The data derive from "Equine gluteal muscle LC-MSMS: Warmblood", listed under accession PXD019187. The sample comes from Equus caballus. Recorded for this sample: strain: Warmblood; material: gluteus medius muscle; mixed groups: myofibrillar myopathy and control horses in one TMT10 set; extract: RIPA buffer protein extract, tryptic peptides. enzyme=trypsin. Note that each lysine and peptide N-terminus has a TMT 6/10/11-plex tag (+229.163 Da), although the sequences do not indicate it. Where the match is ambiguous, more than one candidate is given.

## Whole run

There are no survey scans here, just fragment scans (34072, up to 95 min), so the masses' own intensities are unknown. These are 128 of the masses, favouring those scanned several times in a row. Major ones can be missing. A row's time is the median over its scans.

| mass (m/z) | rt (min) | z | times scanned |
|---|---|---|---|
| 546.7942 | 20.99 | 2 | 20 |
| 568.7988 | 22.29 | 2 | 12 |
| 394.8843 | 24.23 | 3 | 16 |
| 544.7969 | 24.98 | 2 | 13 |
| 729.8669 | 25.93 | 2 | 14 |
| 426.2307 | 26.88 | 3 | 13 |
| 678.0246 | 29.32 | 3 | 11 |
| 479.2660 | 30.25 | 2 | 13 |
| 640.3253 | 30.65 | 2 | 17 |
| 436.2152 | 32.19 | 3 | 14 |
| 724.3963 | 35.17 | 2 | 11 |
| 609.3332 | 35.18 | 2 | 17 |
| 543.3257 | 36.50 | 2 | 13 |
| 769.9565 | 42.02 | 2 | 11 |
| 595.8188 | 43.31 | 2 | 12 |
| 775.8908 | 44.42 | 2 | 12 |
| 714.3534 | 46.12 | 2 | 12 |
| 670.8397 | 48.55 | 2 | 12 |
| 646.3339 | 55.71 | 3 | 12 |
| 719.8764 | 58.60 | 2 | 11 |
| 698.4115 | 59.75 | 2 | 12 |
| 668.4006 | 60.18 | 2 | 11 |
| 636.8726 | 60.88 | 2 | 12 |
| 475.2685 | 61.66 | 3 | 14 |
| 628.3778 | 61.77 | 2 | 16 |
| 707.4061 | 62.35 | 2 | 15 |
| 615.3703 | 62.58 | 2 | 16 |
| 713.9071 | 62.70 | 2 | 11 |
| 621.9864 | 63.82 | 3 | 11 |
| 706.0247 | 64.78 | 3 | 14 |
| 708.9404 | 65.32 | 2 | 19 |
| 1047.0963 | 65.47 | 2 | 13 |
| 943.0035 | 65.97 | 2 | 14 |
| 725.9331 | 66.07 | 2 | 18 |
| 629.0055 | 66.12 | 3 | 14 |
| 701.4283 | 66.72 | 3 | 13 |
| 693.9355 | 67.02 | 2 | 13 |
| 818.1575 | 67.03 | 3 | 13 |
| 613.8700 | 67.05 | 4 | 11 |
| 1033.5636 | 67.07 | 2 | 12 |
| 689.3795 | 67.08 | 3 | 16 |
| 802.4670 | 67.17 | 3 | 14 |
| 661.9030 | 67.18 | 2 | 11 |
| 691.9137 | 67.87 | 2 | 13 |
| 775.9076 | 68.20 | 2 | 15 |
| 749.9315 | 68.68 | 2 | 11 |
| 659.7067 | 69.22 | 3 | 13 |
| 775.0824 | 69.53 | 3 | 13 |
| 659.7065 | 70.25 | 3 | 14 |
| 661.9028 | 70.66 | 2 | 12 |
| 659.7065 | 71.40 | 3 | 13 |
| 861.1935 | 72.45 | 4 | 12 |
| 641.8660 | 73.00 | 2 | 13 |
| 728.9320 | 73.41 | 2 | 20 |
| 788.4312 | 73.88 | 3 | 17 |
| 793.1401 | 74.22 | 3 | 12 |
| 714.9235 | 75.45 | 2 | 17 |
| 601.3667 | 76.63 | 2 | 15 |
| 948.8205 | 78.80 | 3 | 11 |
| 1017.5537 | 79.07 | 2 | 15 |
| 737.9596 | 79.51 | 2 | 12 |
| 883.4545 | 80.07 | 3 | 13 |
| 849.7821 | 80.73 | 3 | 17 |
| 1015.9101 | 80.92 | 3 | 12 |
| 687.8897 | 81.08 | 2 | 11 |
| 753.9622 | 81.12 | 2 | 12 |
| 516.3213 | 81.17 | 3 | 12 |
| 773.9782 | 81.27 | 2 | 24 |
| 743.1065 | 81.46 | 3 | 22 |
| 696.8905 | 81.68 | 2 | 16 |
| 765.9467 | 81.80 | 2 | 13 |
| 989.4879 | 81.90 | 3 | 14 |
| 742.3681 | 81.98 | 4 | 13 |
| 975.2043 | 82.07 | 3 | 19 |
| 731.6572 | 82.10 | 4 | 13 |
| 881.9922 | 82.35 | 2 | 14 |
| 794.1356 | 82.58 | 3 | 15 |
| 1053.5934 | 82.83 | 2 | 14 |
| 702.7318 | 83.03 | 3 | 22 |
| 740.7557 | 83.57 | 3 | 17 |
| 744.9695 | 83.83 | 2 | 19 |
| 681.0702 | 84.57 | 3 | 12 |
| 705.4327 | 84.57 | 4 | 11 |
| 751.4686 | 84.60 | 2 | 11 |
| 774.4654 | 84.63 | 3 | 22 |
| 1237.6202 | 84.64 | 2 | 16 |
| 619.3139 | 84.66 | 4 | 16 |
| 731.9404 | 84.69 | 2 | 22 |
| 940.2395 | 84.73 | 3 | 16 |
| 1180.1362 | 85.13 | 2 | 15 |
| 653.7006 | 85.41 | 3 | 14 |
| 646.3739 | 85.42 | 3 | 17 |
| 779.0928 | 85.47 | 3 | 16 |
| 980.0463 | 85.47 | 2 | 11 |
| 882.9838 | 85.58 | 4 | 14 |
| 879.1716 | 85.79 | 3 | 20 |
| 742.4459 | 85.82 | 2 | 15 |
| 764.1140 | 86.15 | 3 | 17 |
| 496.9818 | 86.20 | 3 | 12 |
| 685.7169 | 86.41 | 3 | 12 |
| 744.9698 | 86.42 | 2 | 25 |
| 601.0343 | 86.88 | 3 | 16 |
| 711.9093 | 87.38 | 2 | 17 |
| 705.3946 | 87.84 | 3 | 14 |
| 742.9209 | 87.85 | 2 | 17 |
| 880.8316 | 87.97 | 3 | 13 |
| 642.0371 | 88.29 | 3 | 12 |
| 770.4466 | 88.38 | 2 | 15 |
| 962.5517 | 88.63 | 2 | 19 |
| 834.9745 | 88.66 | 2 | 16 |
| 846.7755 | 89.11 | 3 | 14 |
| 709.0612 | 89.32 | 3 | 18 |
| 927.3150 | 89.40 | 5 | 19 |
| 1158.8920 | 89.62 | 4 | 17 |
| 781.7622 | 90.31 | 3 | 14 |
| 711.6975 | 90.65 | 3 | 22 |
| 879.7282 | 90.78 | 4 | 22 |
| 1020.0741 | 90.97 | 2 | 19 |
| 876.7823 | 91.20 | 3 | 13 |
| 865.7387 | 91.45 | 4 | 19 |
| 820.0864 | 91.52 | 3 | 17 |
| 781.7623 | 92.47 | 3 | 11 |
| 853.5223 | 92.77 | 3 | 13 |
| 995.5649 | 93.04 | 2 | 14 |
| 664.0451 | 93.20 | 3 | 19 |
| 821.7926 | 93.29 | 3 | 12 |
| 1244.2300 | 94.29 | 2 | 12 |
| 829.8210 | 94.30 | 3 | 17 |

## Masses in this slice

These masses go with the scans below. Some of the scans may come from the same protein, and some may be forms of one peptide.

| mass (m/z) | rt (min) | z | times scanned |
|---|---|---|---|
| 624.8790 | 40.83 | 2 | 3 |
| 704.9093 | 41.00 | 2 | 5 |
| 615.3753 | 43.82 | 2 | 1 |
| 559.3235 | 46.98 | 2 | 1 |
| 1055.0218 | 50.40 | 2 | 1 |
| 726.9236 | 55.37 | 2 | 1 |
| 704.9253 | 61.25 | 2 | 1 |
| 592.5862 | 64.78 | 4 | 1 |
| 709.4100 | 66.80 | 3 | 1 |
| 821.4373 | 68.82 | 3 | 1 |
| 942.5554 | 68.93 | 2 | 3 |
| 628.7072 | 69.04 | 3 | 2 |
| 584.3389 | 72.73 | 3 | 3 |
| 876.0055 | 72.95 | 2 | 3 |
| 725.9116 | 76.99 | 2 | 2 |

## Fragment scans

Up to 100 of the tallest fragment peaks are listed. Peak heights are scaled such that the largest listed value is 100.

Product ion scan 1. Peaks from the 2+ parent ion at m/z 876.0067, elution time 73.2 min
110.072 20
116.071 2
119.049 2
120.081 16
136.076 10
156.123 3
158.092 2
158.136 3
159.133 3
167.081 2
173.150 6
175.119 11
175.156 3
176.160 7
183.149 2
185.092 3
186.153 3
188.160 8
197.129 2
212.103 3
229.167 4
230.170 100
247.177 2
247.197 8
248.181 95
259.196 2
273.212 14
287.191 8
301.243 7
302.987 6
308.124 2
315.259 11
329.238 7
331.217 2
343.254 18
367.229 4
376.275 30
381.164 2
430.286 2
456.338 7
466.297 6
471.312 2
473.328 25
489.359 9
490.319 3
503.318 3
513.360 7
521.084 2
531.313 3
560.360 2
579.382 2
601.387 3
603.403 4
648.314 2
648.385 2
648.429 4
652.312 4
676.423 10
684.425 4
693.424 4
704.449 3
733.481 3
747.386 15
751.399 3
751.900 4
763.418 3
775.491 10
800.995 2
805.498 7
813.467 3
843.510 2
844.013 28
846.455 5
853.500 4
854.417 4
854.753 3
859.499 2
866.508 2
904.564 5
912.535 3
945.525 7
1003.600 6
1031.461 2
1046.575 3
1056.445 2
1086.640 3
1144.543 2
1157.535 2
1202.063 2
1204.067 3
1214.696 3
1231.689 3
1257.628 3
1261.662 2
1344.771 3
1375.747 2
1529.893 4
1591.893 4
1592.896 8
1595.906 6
Call: ILGYVVEM(+15.99)QPK (0.98)
Peaks accounted for: y1+ at 376.275; y2+ at 473.328; y3+ at 601.387; b1+ at 343.254; b2+ at 456.338; b3+ at 513.360; b4+ at 676.423; b5+ at 775.491; b7+ at 1003.600; b10+ at 1375.747; y4-CH4SO+ at 684.425; y5-CH4SO+ at 813.467; y6-CH4SO+ at 912.535; y9-CH4SO+ at 1231.689; y10-CH4SO+ at 1344.771; b8-CH4SO+ at 1086.640; b9-CH4SO+ at 1214.696; b9-NH3+ at 1261.662; a1+ at 315.259; a4+ at 648.429; p-CH4SO++ at 844.013; Imm-Y at 136.076; whole tag at 230.170
Another precursor seems to contribute: GPFTDVVTTNLK/2 at m/z 875.50, with y2+ at 489.359; b3+ at 531.313; y3+ at 603.403; y4+ at 704.449; b5+ at 747.386; y5+ at 805.498; b6+ at 846.455; y6+ at 904.564; b7+ at 945.525; b8+ at 1046.575

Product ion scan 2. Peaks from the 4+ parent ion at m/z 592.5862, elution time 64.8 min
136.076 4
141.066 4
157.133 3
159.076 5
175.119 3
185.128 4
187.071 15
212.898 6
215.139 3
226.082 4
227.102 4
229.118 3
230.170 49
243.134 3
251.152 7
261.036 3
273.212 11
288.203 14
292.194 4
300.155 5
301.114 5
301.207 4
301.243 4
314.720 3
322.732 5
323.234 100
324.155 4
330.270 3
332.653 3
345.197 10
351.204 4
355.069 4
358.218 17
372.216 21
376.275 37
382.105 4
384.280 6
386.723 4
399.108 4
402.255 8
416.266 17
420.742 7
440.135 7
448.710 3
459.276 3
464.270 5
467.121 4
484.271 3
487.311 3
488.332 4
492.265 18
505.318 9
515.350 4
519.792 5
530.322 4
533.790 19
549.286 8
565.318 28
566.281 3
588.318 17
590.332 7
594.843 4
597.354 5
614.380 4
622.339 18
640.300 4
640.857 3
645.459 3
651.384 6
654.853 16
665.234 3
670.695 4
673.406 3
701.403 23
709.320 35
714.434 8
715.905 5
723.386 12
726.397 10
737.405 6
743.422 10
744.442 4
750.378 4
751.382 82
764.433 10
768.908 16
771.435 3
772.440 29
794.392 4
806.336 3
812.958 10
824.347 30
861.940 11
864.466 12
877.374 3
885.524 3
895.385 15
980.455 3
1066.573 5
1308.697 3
Call: DRLEPPEIELDADLRK (0.99)
Peaks accounted for: y1+ at 376.275; y3+ at 645.459; y3++ at 323.234; y5++ at 416.266; y7++ at 530.322; y8++ at 594.843; y9++ at 651.384; y10++ at 715.905; y11++ at 764.433; y12++ at 812.958; b1+ at 345.197; b2++ at 251.152; b3+ at 614.380; b4+ at 743.422; b4++ at 372.216; b5++ at 420.742; b7+ at 1066.573; b7++ at 533.790; b8++ at 590.332; b9+ at 1308.697; b9++ at 654.853; b11++ at 768.908; b13++ at 861.940; y2-NH3+ at 515.350; y3-NH3++ at 314.720; b2-NH3+ at 484.271; b3-NH3+ at 597.354; b4-NH3+ at 726.397; internal-LDA at 300.155; internal-EPP at 324.155; internal-PPEIE at 566.281; whole tag at 230.170

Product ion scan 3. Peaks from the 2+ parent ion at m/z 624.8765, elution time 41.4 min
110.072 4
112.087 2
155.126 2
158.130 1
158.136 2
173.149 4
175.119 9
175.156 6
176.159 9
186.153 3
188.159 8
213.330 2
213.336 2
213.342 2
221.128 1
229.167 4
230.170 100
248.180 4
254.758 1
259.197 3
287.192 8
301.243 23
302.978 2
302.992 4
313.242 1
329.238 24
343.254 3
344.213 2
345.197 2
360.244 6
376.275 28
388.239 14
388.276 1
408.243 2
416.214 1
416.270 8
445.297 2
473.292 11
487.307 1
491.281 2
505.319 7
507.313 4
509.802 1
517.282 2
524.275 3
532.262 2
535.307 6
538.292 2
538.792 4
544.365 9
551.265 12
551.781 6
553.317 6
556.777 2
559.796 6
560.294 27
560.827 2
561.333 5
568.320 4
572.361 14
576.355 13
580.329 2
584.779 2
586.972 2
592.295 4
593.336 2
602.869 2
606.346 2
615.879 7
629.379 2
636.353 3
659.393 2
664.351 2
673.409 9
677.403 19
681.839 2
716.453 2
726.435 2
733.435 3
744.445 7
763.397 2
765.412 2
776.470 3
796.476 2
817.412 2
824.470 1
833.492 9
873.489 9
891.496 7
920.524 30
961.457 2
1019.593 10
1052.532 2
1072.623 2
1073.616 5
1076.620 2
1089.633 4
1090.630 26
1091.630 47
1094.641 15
Call: VSGVTAEK (0.99)
Peaks accounted for: y1+ at 376.275; y2+ at 505.319; y3+ at 576.355; y4+ at 677.403; y5+ at 776.470; y6+ at 833.492; y7+ at 920.524; b1+ at 329.238; b2+ at 416.270; b3+ at 473.292; b4+ at 572.361; b5+ at 673.409; b6+ at 744.445; b7+ at 873.489; y2-H2O+ at 487.307; y4-H2O+ at 659.393; y6-H2O++ at 408.243; b6-H2O+ at 726.435; a1+ at 301.243; a2+ at 388.276; a3+ at 445.297; a4+ at 544.365; a6+ at 716.453; p-H2O++ at 615.879; whole tag at 230.170

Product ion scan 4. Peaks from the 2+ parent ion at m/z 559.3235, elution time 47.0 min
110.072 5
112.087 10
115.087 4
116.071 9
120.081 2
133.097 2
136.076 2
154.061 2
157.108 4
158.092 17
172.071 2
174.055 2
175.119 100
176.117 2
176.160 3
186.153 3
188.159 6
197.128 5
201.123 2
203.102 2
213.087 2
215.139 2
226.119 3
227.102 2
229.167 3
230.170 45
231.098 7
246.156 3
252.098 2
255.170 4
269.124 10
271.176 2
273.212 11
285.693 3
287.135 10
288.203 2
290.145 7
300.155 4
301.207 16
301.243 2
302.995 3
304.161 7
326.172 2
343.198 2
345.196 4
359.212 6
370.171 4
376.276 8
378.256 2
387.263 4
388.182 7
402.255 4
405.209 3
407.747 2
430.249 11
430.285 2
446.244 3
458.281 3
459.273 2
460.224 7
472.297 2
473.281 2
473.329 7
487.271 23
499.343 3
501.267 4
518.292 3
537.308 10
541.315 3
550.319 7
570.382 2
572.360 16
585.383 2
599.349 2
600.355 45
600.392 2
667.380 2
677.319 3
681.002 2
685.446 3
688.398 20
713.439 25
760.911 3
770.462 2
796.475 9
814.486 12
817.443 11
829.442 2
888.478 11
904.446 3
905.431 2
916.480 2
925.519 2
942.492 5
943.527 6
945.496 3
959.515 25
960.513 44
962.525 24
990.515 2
Call: AEGILTER (0.99)
Peaks accounted for: y1+ at 175.119; y2+ at 304.161; y3+ at 405.209; y4+ at 518.292; y6+ at 688.398; y7+ at 817.443; b1+ at 301.207; b2+ at 430.249; b3+ at 487.271; b4+ at 600.355; b5+ at 713.439; b6+ at 814.486; b7+ at 943.527; y1-H2O+ at 157.108; y1-NH3+ at 158.092; y2-NH3+ at 287.135; y3-NH3+ at 388.182; y4-NH3+ at 501.267; b6-H2O+ at 796.475; b7-H2O+ at 925.519; a1+ at 273.212; a2+ at 402.255; a3+ at 459.273; a4+ at 572.360; a5+ at 685.446; p-H2O++ at 550.319; internal-LT-H2O at 197.128; internal-TE-CO at 203.102; internal-TE-H2O at 213.087; internal-LT at 215.139; internal-TE at 231.098; internal-EGI at 300.155; Imm-R-NH3 at 112.087; whole tag at 230.170

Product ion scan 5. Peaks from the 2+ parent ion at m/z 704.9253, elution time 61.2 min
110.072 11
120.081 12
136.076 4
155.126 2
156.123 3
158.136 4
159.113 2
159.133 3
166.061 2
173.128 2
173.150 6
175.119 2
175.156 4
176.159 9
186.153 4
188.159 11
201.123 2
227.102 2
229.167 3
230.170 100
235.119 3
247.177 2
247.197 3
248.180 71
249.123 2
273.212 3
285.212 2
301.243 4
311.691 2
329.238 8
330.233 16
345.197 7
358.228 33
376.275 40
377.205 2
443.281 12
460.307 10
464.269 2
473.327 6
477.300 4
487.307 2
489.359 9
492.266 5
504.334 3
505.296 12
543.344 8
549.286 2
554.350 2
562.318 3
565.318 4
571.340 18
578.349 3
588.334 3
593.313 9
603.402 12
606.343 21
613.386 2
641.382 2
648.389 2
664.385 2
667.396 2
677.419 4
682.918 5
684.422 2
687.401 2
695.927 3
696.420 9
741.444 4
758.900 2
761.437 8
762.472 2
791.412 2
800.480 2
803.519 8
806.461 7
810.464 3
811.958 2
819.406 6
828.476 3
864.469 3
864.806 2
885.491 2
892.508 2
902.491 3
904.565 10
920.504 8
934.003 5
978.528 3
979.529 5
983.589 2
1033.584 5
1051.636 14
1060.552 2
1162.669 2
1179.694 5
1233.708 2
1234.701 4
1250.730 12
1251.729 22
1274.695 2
Call: QFTVTNLK (0.99)
Peaks accounted for: y1+ at 376.275; y2+ at 489.359; y3+ at 603.402; y5+ at 803.519; y6+ at 904.565; y7+ at 1051.636; b1+ at 358.228; b2+ at 505.296; b3+ at 606.343; b5+ at 806.461; b6+ at 920.504; b7+ at 1033.584; b3-H2O+ at 588.334; b4-H2O+ at 687.401; b6-H2O+ at 902.491; a1+ at 330.233; a2+ at 477.300; a3+ at 578.349; a6+ at 892.508; p-H2O++ at 695.927; p-NH3++ at 696.420; Imm-F at 120.081; whole tag at 230.170

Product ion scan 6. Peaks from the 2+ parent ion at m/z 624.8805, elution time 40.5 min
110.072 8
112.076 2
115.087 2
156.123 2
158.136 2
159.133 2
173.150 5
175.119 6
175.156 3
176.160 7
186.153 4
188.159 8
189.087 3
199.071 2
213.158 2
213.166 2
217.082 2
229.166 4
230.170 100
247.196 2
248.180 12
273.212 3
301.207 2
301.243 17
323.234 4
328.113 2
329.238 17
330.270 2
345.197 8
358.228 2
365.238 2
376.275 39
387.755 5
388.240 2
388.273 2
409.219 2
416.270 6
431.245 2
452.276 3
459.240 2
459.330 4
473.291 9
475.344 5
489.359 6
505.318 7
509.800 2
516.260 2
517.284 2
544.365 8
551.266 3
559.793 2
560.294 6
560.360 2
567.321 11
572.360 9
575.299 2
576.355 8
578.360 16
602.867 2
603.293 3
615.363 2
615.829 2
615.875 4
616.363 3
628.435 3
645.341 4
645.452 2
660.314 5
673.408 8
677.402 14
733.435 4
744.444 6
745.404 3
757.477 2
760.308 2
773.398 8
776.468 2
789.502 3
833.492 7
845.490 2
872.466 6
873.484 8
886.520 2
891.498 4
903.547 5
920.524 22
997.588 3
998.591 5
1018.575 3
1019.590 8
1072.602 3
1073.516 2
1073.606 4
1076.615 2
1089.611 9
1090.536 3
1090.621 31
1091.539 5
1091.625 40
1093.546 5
The same precursor as scan 3. Shared peaks include scan 3's b7+, y1+, y2+, y3+, y4+, y5+, y6+ and y7+.
Call: VSGVTAEK (0.99)
Peaks accounted for: y1+ at 376.275; y2+ at 505.318; y3+ at 576.355; y4+ at 677.402; y5+ at 776.468; y6+ at 833.492; y7+ at 920.524; b1+ at 329.238; b2+ at 416.270; b3+ at 473.291; b4+ at 572.360; b5+ at 673.408; b6+ at 744.444; b7+ at 873.484; a1+ at 301.243; a2+ at 388.273; a4+ at 544.365; a7+ at 845.490; p-H2O++ at 615.875; p-NH3++ at 616.363; whole tag at 230.170

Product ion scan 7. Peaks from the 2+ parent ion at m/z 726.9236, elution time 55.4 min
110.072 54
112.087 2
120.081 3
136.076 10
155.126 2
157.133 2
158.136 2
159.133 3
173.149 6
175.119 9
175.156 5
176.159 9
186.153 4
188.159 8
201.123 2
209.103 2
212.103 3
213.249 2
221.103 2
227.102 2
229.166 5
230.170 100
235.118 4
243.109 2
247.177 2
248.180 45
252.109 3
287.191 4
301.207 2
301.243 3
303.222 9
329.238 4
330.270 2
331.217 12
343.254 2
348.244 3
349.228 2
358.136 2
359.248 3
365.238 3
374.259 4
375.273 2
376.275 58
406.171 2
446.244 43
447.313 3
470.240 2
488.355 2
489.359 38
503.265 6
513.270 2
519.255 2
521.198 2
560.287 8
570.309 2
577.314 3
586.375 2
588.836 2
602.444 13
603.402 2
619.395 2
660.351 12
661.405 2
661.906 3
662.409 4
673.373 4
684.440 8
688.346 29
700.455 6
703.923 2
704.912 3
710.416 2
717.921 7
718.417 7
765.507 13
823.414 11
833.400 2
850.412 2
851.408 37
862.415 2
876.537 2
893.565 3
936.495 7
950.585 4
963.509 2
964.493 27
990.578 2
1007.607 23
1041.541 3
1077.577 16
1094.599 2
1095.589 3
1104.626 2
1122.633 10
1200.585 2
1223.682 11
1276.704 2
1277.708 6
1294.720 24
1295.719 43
Call: TDGGQYILK (0.99)
Peaks accounted for: y1+ at 376.275; y2+ at 489.359; y3+ at 602.444; y4+ at 765.507; y5+ at 893.565; y6+ at 950.585; y7+ at 1007.607; y8+ at 1122.633; b1+ at 331.217; b2+ at 446.244; b3+ at 503.265; b4+ at 560.287; b5+ at 688.346; b6+ at 851.408; b7+ at 964.493; b8+ at 1077.577; y1-NH3+ at 359.248; y5-NH3+ at 876.537; y7-NH3+ at 990.578; y8-H2O+ at 1104.626; b6-H2O+ at 833.400; a1+ at 303.222; a5+ at 660.351; a6+ at 823.414; a7+ at 936.495; p-H2O++ at 717.921; p-NH3++ at 718.417; internal-GGQ at 243.109; internal-DGGQ at 358.136; internal-GGQY at 406.171; Imm-Y at 136.076; whole tag at 230.170

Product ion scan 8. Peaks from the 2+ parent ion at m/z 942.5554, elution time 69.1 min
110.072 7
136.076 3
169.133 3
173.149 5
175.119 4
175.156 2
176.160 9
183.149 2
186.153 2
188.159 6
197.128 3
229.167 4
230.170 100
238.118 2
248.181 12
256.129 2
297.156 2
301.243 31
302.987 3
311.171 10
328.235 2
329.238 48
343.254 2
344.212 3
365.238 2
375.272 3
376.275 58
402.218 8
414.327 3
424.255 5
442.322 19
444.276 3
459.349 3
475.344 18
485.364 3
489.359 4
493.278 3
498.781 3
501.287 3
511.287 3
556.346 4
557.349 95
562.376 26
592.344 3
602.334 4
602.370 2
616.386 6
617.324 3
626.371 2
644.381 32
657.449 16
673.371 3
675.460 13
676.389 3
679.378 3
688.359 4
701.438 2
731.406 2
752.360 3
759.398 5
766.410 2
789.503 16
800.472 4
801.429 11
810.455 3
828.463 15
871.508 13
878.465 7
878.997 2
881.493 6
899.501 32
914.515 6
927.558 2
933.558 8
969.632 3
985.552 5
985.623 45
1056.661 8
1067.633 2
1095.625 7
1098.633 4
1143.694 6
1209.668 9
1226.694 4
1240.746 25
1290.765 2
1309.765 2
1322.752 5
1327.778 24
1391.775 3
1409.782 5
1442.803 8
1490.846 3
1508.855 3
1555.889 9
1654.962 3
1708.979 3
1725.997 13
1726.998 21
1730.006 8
Call: VLDSPSAPVNLSVK (0.99)
Peaks accounted for: y1+ at 376.275; y2+ at 475.344; y3+ at 562.376; y4+ at 675.460; y5+ at 789.503; y7+ at 985.623; y8+ at 1056.661; y9+ at 1143.694; y10+ at 1240.746; y11+ at 1327.778; y12+ at 1442.803; y13+ at 1555.889; b1+ at 329.238; b2+ at 442.322; b3+ at 557.349; b4+ at 644.381; b6+ at 828.463; b7+ at 899.501; b9+ at 1095.625; b10+ at 1209.668; b11+ at 1322.752; b12+ at 1409.782; b13+ at 1508.855; y4-H2O+ at 657.449; y11-H2O+ at 1309.765; b4-H2O+ at 626.371; b6-H2O+ at 810.455; b7-H2O+ at 881.493; b12-H2O+ at 1391.775; b13-H2O+ at 1490.846; a1+ at 301.243; a2+ at 414.327; a4+ at 616.386; a6+ at 800.472; a7+ at 871.508; a9+ at 1067.633; p-H2O++ at 933.558; internal-PV-CO at 169.133; internal-PV at 197.128; internal-PSA-H2O at 238.118; internal-PSA at 256.129; internal-PVN at 311.171; internal-PVNL at 424.255; internal-PVNLS at 511.287; whole tag at 230.170
Another precursor seems to contribute: GDVTAQIALQPALK/2 at m/z 942.06, with b2+ at 402.218; y2+ at 489.359; b3+ at 501.287; b4+ at 602.334; b5+ at 673.371; b6+ at 801.429; b7+ at 914.515; y7+ at 969.632; b8+ at 985.552; b9+ at 1098.633; b10+ at 1226.694

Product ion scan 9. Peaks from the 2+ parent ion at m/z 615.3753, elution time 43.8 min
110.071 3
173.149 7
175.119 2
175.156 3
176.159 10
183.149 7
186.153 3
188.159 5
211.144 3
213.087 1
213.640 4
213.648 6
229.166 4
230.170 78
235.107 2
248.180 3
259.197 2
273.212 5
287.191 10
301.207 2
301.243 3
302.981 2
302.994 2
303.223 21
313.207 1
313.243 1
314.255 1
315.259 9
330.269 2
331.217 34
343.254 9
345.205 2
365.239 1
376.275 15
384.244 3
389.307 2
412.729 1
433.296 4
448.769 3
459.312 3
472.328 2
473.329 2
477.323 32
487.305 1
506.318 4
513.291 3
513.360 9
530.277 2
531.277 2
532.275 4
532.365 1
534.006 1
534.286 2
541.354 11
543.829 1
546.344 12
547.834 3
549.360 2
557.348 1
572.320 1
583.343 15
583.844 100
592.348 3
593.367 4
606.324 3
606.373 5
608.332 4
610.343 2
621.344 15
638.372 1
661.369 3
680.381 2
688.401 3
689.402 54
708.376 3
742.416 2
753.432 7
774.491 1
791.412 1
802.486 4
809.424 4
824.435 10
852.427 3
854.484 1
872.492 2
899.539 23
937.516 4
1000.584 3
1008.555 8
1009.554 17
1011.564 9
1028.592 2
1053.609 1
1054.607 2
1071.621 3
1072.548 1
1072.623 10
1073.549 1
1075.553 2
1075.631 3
Call: TPIPDTK (0.99)
Peaks accounted for: y1+ at 376.275; y2+ at 477.323; y3+ at 592.348; y4+ at 689.402; y4++ at 345.205; y5+ at 802.486; y6+ at 899.539; b1+ at 331.217; b3+ at 541.354; b5+ at 753.432; b6+ at 854.484; y2-H2O+ at 459.312; a1+ at 303.223; a3+ at 513.360; p-H2O++ at 606.373; whole tag at 230.170

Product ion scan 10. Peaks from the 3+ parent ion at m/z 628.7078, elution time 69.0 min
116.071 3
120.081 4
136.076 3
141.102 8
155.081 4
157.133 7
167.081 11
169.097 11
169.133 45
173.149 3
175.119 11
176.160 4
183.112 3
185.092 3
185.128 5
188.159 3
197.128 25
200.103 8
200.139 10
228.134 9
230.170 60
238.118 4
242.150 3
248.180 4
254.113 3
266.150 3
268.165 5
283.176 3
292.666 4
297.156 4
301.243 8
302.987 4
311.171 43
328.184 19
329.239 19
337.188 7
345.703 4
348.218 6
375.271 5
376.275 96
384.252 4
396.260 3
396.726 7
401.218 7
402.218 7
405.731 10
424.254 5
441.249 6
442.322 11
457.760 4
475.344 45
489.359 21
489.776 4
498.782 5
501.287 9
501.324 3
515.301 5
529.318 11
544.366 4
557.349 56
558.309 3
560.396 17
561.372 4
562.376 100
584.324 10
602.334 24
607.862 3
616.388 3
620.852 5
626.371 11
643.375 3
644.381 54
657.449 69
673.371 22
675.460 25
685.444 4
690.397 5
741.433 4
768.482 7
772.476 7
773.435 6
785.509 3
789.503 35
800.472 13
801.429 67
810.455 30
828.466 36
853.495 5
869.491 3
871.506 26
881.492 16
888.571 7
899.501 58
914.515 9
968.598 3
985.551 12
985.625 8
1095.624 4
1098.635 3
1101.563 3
The same neutral mass as scan 8, in a different charge state and at about the same time. The peaks in common include scan 8's b7+, b9+, y1+, y2+, y3+, y4+, y5+ and y7+.
Call: VLDSPSAPVNLSVK (0.99)
Peaks accounted for: y1+ at 376.275; y2+ at 475.344; y3+ at 562.376; y4+ at 675.460; y5+ at 789.503; y6+ at 888.571; y7+ at 985.625; b1+ at 329.239; b2+ at 442.322; b3+ at 557.349; b4+ at 644.381; b5+ at 741.433; b6+ at 828.466; b7+ at 899.501; b9+ at 1095.624; y3-H2O+ at 544.366; y4-H2O+ at 657.449; y5-NH3+ at 772.476; y7-NH3+ at 968.598; b4-H2O+ at 626.371; b6-H2O+ at 810.455; b7-H2O+ at 881.492; a1+ at 301.243; a4+ at 616.388; a6+ at 800.472; a7+ at 871.506; internal-AP-CO at 141.102; internal-SP-H2O at 167.081; internal-AP at 169.097; internal-PV-CO at 169.133; internal-SP at 185.092; internal-PV at 197.128; internal-NL-CO at 200.139; internal-NL at 228.134; internal-APV at 268.165; internal-PVN at 311.171; internal-PVNL at 424.254; whole tag at 230.170
Another precursor seems to contribute: GDVTAQIALQPALK/3 at m/z 628.38, with b2+ at 402.218; y2+ at 489.359; b3+ at 501.287; y3+ at 560.396; b4+ at 602.334; b5+ at 673.371; y5+ at 785.509; b6+ at 801.429; b7+ at 914.515; b8+ at 985.551; b9+ at 1098.635

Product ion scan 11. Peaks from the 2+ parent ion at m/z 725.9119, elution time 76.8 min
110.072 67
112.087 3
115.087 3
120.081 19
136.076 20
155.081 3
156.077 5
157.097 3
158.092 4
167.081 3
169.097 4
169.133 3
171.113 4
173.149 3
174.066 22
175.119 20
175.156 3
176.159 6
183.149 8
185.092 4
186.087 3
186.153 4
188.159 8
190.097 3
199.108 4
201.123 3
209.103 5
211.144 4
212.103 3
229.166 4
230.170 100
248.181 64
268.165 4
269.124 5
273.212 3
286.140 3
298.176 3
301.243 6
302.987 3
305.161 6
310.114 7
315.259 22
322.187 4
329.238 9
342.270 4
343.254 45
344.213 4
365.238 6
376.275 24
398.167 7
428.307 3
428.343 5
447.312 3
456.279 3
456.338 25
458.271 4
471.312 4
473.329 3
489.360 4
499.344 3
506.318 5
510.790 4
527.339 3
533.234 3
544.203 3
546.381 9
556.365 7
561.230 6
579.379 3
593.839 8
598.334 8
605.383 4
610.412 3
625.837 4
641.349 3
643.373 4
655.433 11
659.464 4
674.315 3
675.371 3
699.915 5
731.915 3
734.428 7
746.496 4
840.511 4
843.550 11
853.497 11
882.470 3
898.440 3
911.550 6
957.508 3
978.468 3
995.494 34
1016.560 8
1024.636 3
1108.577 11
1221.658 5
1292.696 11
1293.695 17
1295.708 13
Call: LLPGNEYIFR (0.99)
Peaks accounted for: y1+ at 175.119; y2+ at 322.187; y4+ at 598.334; y7+ at 898.440; y8+ at 995.494; y9+ at 1108.577; b1+ at 343.254; b2+ at 456.338; b4+ at 610.412; b6+ at 853.497; b7+ at 1016.560; y1-NH3+ at 158.092; y2-NH3+ at 305.161; y8-NH3+ at 978.468; a1+ at 315.259; a2+ at 428.343; internal-LPG at 268.165; internal-PGN at 269.124; internal-PGNE at 398.167; internal-PGNEY at 561.230; internal-PGNEYI at 674.315; Imm-R-NH3 at 112.087; Imm-F at 120.081; Imm-Y at 136.076; whole tag at 230.170

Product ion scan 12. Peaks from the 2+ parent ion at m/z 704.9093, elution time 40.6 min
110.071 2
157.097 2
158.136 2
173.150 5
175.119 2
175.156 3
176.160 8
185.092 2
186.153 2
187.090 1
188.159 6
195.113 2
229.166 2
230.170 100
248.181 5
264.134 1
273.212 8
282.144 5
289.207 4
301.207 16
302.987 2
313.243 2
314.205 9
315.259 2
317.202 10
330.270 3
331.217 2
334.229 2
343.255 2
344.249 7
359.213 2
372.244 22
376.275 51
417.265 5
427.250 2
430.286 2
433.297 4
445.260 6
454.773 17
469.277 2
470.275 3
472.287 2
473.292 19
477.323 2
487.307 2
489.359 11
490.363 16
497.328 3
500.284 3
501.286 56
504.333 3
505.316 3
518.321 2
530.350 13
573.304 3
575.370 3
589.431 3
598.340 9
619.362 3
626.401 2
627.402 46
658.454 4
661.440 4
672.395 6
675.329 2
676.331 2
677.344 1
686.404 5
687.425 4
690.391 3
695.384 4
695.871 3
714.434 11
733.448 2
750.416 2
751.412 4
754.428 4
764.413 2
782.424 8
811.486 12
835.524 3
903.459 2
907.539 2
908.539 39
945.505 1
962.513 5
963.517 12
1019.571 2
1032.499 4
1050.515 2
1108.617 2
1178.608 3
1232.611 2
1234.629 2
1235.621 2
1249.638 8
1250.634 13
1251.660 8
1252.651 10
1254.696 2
Call: AAEPPSPPGK (0.99)
Peaks accounted for: y1+ at 376.275; y2+ at 433.297; y3+ at 530.350; y4+ at 627.402; y5+ at 714.434; y6+ at 811.486; y7+ at 908.539; y7++ at 454.773; y9+ at 1108.617; b1+ at 301.207; b2+ at 372.244; b3+ at 501.286; b4+ at 598.340; b6+ at 782.424; y8-H2O+ at 1019.571; b6-H2O+ at 764.413; a1+ at 273.212; a2+ at 344.249; a3+ at 473.292; a6+ at 754.428; internal-PS-CO at 157.097; internal-PS at 185.092; internal-PP at 195.113; internal-PPS-H2O at 264.134; internal-PPS at 282.144; whole tag at 230.170

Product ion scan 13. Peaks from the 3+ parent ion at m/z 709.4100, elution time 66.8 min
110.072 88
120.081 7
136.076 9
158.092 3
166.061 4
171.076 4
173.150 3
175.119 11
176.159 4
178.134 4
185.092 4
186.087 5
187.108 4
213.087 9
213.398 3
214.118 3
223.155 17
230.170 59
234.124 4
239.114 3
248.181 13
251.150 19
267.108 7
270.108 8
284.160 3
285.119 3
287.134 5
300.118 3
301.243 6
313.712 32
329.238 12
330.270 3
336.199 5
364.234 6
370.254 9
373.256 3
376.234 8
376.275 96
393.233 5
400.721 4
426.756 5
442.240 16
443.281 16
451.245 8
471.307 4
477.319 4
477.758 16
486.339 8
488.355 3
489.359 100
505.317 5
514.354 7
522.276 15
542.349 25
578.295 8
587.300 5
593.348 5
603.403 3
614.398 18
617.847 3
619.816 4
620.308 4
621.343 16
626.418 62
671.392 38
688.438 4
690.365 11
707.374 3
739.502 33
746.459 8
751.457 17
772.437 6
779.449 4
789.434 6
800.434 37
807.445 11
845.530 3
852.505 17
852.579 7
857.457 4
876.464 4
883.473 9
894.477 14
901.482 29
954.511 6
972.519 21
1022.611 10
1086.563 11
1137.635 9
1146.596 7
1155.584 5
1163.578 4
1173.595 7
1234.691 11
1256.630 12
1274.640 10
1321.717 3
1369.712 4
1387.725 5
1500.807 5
Call: VNVEETANSTILHIK (0.99)
Peaks accounted for: y1+ at 376.275; y2+ at 489.359; y3+ at 626.418; y3++ at 313.712; y4+ at 739.502; y4++ at 370.254; y5+ at 852.579; y6++ at 477.319; b1+ at 329.238; b2+ at 443.281; b3+ at 542.349; b4+ at 671.392; b5+ at 800.434; b6+ at 901.482; b7+ at 972.519; b8+ at 1086.563; b9+ at 1173.595; b10+ at 1274.640; b11+ at 1387.725; b12+ at 1500.807; b6-H2O+ at 883.473; b7-H2O+ at 954.511; b9-H2O+ at 1155.584; b10-H2O+ at 1256.630; b11-H2O+ at 1369.712; a1+ at 301.243; a3+ at 514.354; a5+ at 772.437; internal-AN-CO at 158.092; internal-AN at 186.087; internal-NV at 214.118; internal-LH-CO at 223.155; internal-LH at 251.150; internal-TAN at 287.134; internal-ILH at 364.234; Imm-H at 110.072; whole tag at 230.170
Another precursor seems to contribute: YEVSVSPDGLTHQLVVR/3 at m/z 710.06, with y1+ at 175.119; y3+ at 373.256; y4+ at 486.339; b2+ at 522.276; y5+ at 614.398; b3+ at 621.343; y6+ at 751.457; b5+ at 807.445; y7+ at 852.505; b6+ at 894.477; y9+ at 1022.611; y10+ at 1137.635; b9+ at 1163.578; y11+ at 1234.691; y12+ at 1321.717

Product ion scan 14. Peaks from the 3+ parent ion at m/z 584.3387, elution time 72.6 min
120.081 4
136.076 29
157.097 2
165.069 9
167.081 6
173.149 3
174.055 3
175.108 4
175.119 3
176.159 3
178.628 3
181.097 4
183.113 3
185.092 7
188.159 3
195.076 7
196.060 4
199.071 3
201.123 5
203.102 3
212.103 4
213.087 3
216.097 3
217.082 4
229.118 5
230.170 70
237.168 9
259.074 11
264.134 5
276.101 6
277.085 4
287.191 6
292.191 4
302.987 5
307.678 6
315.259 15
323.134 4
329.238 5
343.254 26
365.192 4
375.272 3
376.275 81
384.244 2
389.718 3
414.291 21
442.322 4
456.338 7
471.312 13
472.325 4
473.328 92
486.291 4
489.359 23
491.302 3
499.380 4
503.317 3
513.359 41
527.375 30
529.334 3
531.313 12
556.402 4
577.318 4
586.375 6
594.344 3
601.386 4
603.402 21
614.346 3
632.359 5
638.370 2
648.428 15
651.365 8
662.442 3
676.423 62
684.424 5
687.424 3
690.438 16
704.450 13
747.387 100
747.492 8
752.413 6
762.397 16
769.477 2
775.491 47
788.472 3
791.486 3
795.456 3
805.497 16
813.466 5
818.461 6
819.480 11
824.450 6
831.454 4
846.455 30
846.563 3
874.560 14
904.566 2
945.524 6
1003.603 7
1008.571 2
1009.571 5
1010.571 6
Same neutral mass as scan 1, in a different charge state. Shared peaks include that scan's b2+, b3+, b4+, b5+, b7+, y1+, y2+ and y3+.
Call: ILGYVVEM(+15.99)QPK (0.99)
Peaks accounted for: y1+ at 376.275; y2+ at 473.328; y2++ at 237.168; y3+ at 601.386; b1+ at 343.254; b2+ at 456.338; b3+ at 513.359; b4+ at 676.423; b5+ at 775.491; b6+ at 874.560; b7+ at 1003.603; y4-CH4SO+ at 684.424; y5-CH4SO+ at 813.466; a1+ at 315.259; a4+ at 648.428; a5+ at 747.492; a6+ at 846.563; Imm-Y at 136.076; whole tag at 230.170
Another precursor seems to contribute: GPFTDVVTTNLK/3 at m/z 584.01, with b2+ at 384.244; y2+ at 489.359; b3+ at 531.313; y3+ at 603.402; b4+ at 632.359; y4+ at 704.450; b5+ at 747.387; y5+ at 805.497; b6+ at 846.455; y6+ at 904.566; b7+ at 945.524

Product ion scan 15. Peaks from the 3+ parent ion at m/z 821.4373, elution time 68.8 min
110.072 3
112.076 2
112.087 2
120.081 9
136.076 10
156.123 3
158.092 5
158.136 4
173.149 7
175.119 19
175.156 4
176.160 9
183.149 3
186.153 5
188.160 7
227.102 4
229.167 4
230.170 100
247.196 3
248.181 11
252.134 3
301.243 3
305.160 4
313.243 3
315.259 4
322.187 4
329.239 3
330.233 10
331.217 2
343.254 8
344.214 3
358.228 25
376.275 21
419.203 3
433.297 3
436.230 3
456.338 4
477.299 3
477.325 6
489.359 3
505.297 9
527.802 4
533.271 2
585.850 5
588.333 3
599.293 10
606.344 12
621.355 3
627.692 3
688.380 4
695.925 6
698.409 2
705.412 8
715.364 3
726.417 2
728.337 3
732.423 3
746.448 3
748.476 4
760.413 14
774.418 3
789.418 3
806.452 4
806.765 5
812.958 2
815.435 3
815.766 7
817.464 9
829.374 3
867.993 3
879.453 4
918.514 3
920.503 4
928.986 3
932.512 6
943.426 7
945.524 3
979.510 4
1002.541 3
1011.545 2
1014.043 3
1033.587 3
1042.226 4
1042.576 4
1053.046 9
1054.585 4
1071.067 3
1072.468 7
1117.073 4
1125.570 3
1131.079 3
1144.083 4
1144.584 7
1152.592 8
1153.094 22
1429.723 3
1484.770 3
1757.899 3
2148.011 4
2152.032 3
Against scan 5, this peptide measures about 1053.45 Da heavier. The peaks in common include that scan's b1+, b2+, b3+, b5+, b6+ and b7+. Shifted by that mass: scan 5's y1+ to 1429.723 (y9+ here).
Call: QFTVTNLKENTEYNFR (0.99)
Peaks accounted for: y1+ at 175.119; y2+ at 322.187; y3+ at 436.230; y4+ at 599.293; y5+ at 728.337; y6+ at 829.374; y7+ at 943.426; y8+ at 1072.468; y9+ at 1429.723; y9++ at 715.364; y12+ at 1757.899; y12++ at 879.453; y13++ at 928.986; y14++ at 979.510; y15++ at 1053.046; b1+ at 358.228; b2+ at 505.297; b3+ at 606.344; b4+ at 705.412; b5+ at 806.452; b6+ at 920.503; b7+ at 1033.587; b8++ at 695.925; b10++ at 817.464; b11++ at 867.993; b12++ at 932.512; b13++ at 1014.043; b14++ at 1071.067; y1-NH3+ at 158.092; y2-NH3+ at 305.160; y3-NH3+ at 419.203; b3-H2O+ at 588.333; b4-NH3+ at 688.380; a1+ at 330.233; a2+ at 477.299; p-H2O+++ at 815.435; p-NH3+++ at 815.766; Imm-R-NH3 at 112.087; Imm-F at 120.081; Imm-Y at 136.076; whole tag at 230.170

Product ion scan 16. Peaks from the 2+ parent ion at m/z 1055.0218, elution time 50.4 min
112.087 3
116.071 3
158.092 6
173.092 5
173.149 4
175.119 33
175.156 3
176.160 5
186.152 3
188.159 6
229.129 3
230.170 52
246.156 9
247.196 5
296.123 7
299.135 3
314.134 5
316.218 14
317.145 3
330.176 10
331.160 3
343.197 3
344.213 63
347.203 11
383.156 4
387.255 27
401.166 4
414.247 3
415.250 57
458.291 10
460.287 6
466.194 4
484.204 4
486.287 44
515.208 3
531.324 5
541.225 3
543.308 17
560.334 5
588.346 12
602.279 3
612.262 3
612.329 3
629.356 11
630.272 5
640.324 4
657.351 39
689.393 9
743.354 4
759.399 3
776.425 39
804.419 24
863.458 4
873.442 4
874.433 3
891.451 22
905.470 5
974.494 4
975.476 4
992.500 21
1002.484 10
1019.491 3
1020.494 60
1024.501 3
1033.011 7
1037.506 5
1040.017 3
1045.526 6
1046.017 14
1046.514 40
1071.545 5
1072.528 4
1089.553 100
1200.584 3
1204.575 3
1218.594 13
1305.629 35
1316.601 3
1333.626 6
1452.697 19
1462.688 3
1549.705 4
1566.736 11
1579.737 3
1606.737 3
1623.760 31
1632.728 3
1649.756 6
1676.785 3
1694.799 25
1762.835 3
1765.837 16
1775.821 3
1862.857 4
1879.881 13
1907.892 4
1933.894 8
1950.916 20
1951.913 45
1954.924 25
Call: NAAGNFSEPSESTGAITAR (0.99)
Peaks accounted for: y1+ at 175.119; y2+ at 246.156; y3+ at 347.203; y4+ at 460.287; y5+ at 531.324; y6+ at 588.346; y7+ at 689.393; y8+ at 776.425; y9+ at 905.470; y10+ at 992.500; y11+ at 1089.553; y12+ at 1218.594; y13+ at 1305.629; y14+ at 1452.697; y15+ at 1566.736; y16+ at 1623.760; y17+ at 1694.799; y18+ at 1765.837; b1+ at 344.213; b2+ at 415.250; b3+ at 486.287; b4+ at 543.308; b5+ at 657.351; b6+ at 804.419; b7+ at 891.451; b8+ at 1020.494; b10+ at 1204.575; b11+ at 1333.626; b15+ at 1649.756; b16+ at 1762.835; y1-NH3+ at 158.092; y2-NH3+ at 229.129; y3-NH3+ at 330.176; y8-NH3+ at 759.399; y10-H2O+ at 974.494; y10-NH3+ at 975.476; y11-H2O+ at 1071.545; y11-NH3+ at 1072.528; y12-H2O+ at 1200.584; y15-NH3+ at 1549.705; y16-NH3+ at 1606.737; y17-H2O+ at 1676.785; b5-NH3+ at 640.324; b7-H2O+ at 873.442; b7-NH3+ at 874.433; b8-H2O+ at 1002.484; b11-NH3+ at 1316.601; b15-NH3+ at 1632.728; a1+ at 316.218; a2+ at 387.255; a3+ at 458.291; a5+ at 629.356; a7+ at 863.458; p-H2O++ at 1046.017; p-NH3++ at 1046.514; internal-TA at 173.092; internal-SEP-H2O at 296.123; internal-SEP at 314.134; internal-STGA at 317.145; internal-TGAI at 343.197; internal-SEPS at 401.166; Imm-R-NH3 at 112.087; whole tag at 230.170

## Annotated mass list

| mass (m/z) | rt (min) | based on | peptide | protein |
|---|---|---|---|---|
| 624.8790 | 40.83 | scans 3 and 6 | VSGVTAEK | TTN |
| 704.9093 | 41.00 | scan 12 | AAEPPSPPGK | TTN |
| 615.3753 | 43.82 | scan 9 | TPIPDTK | TTN |
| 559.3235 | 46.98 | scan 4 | AEGILTER | TTN |
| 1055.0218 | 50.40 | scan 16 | NAAGNFSEPSESTGAITAR | TTN |
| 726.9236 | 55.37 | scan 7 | TDGGQYILK | TTN |
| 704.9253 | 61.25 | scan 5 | QFTVTNLK | TTN |
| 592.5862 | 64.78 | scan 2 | DRLEPPEIELDADLRK | TTN |
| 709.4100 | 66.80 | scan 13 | VNVEETANSTILHIK | TTN |
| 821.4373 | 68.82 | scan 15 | QFTVTNLKENTEYNFR | TTN |
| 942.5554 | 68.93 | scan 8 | VLDSPSAPVNLSVK | TTN |
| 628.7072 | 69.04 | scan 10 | VLDSPSAPVNLSVK | TTN |
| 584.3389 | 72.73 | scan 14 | ILGYVVEM(+15.99)QPK | TTN |
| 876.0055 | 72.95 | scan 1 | ILGYVVEM(+15.99)QPK | TTN |
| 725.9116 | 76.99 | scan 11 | LLPGNEYIFR | TTN |

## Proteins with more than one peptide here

- Scans 1, 2, 3, 4, 5, 6, 7, 8, 9, 10, 11, 12, 13, 14, 15 and 16: 13 peptides of Titin (TTN, A0A9L0SSX3). These scans cover residues 24141-24150, 24176-24186, 24290-24304, 24489-24495, 24613-24631, 24706-24714, 24743-24750, 24798-24807, 24994-25009, 25032-25047, 25076-25083 and 25127-25140 of its 33401 residues.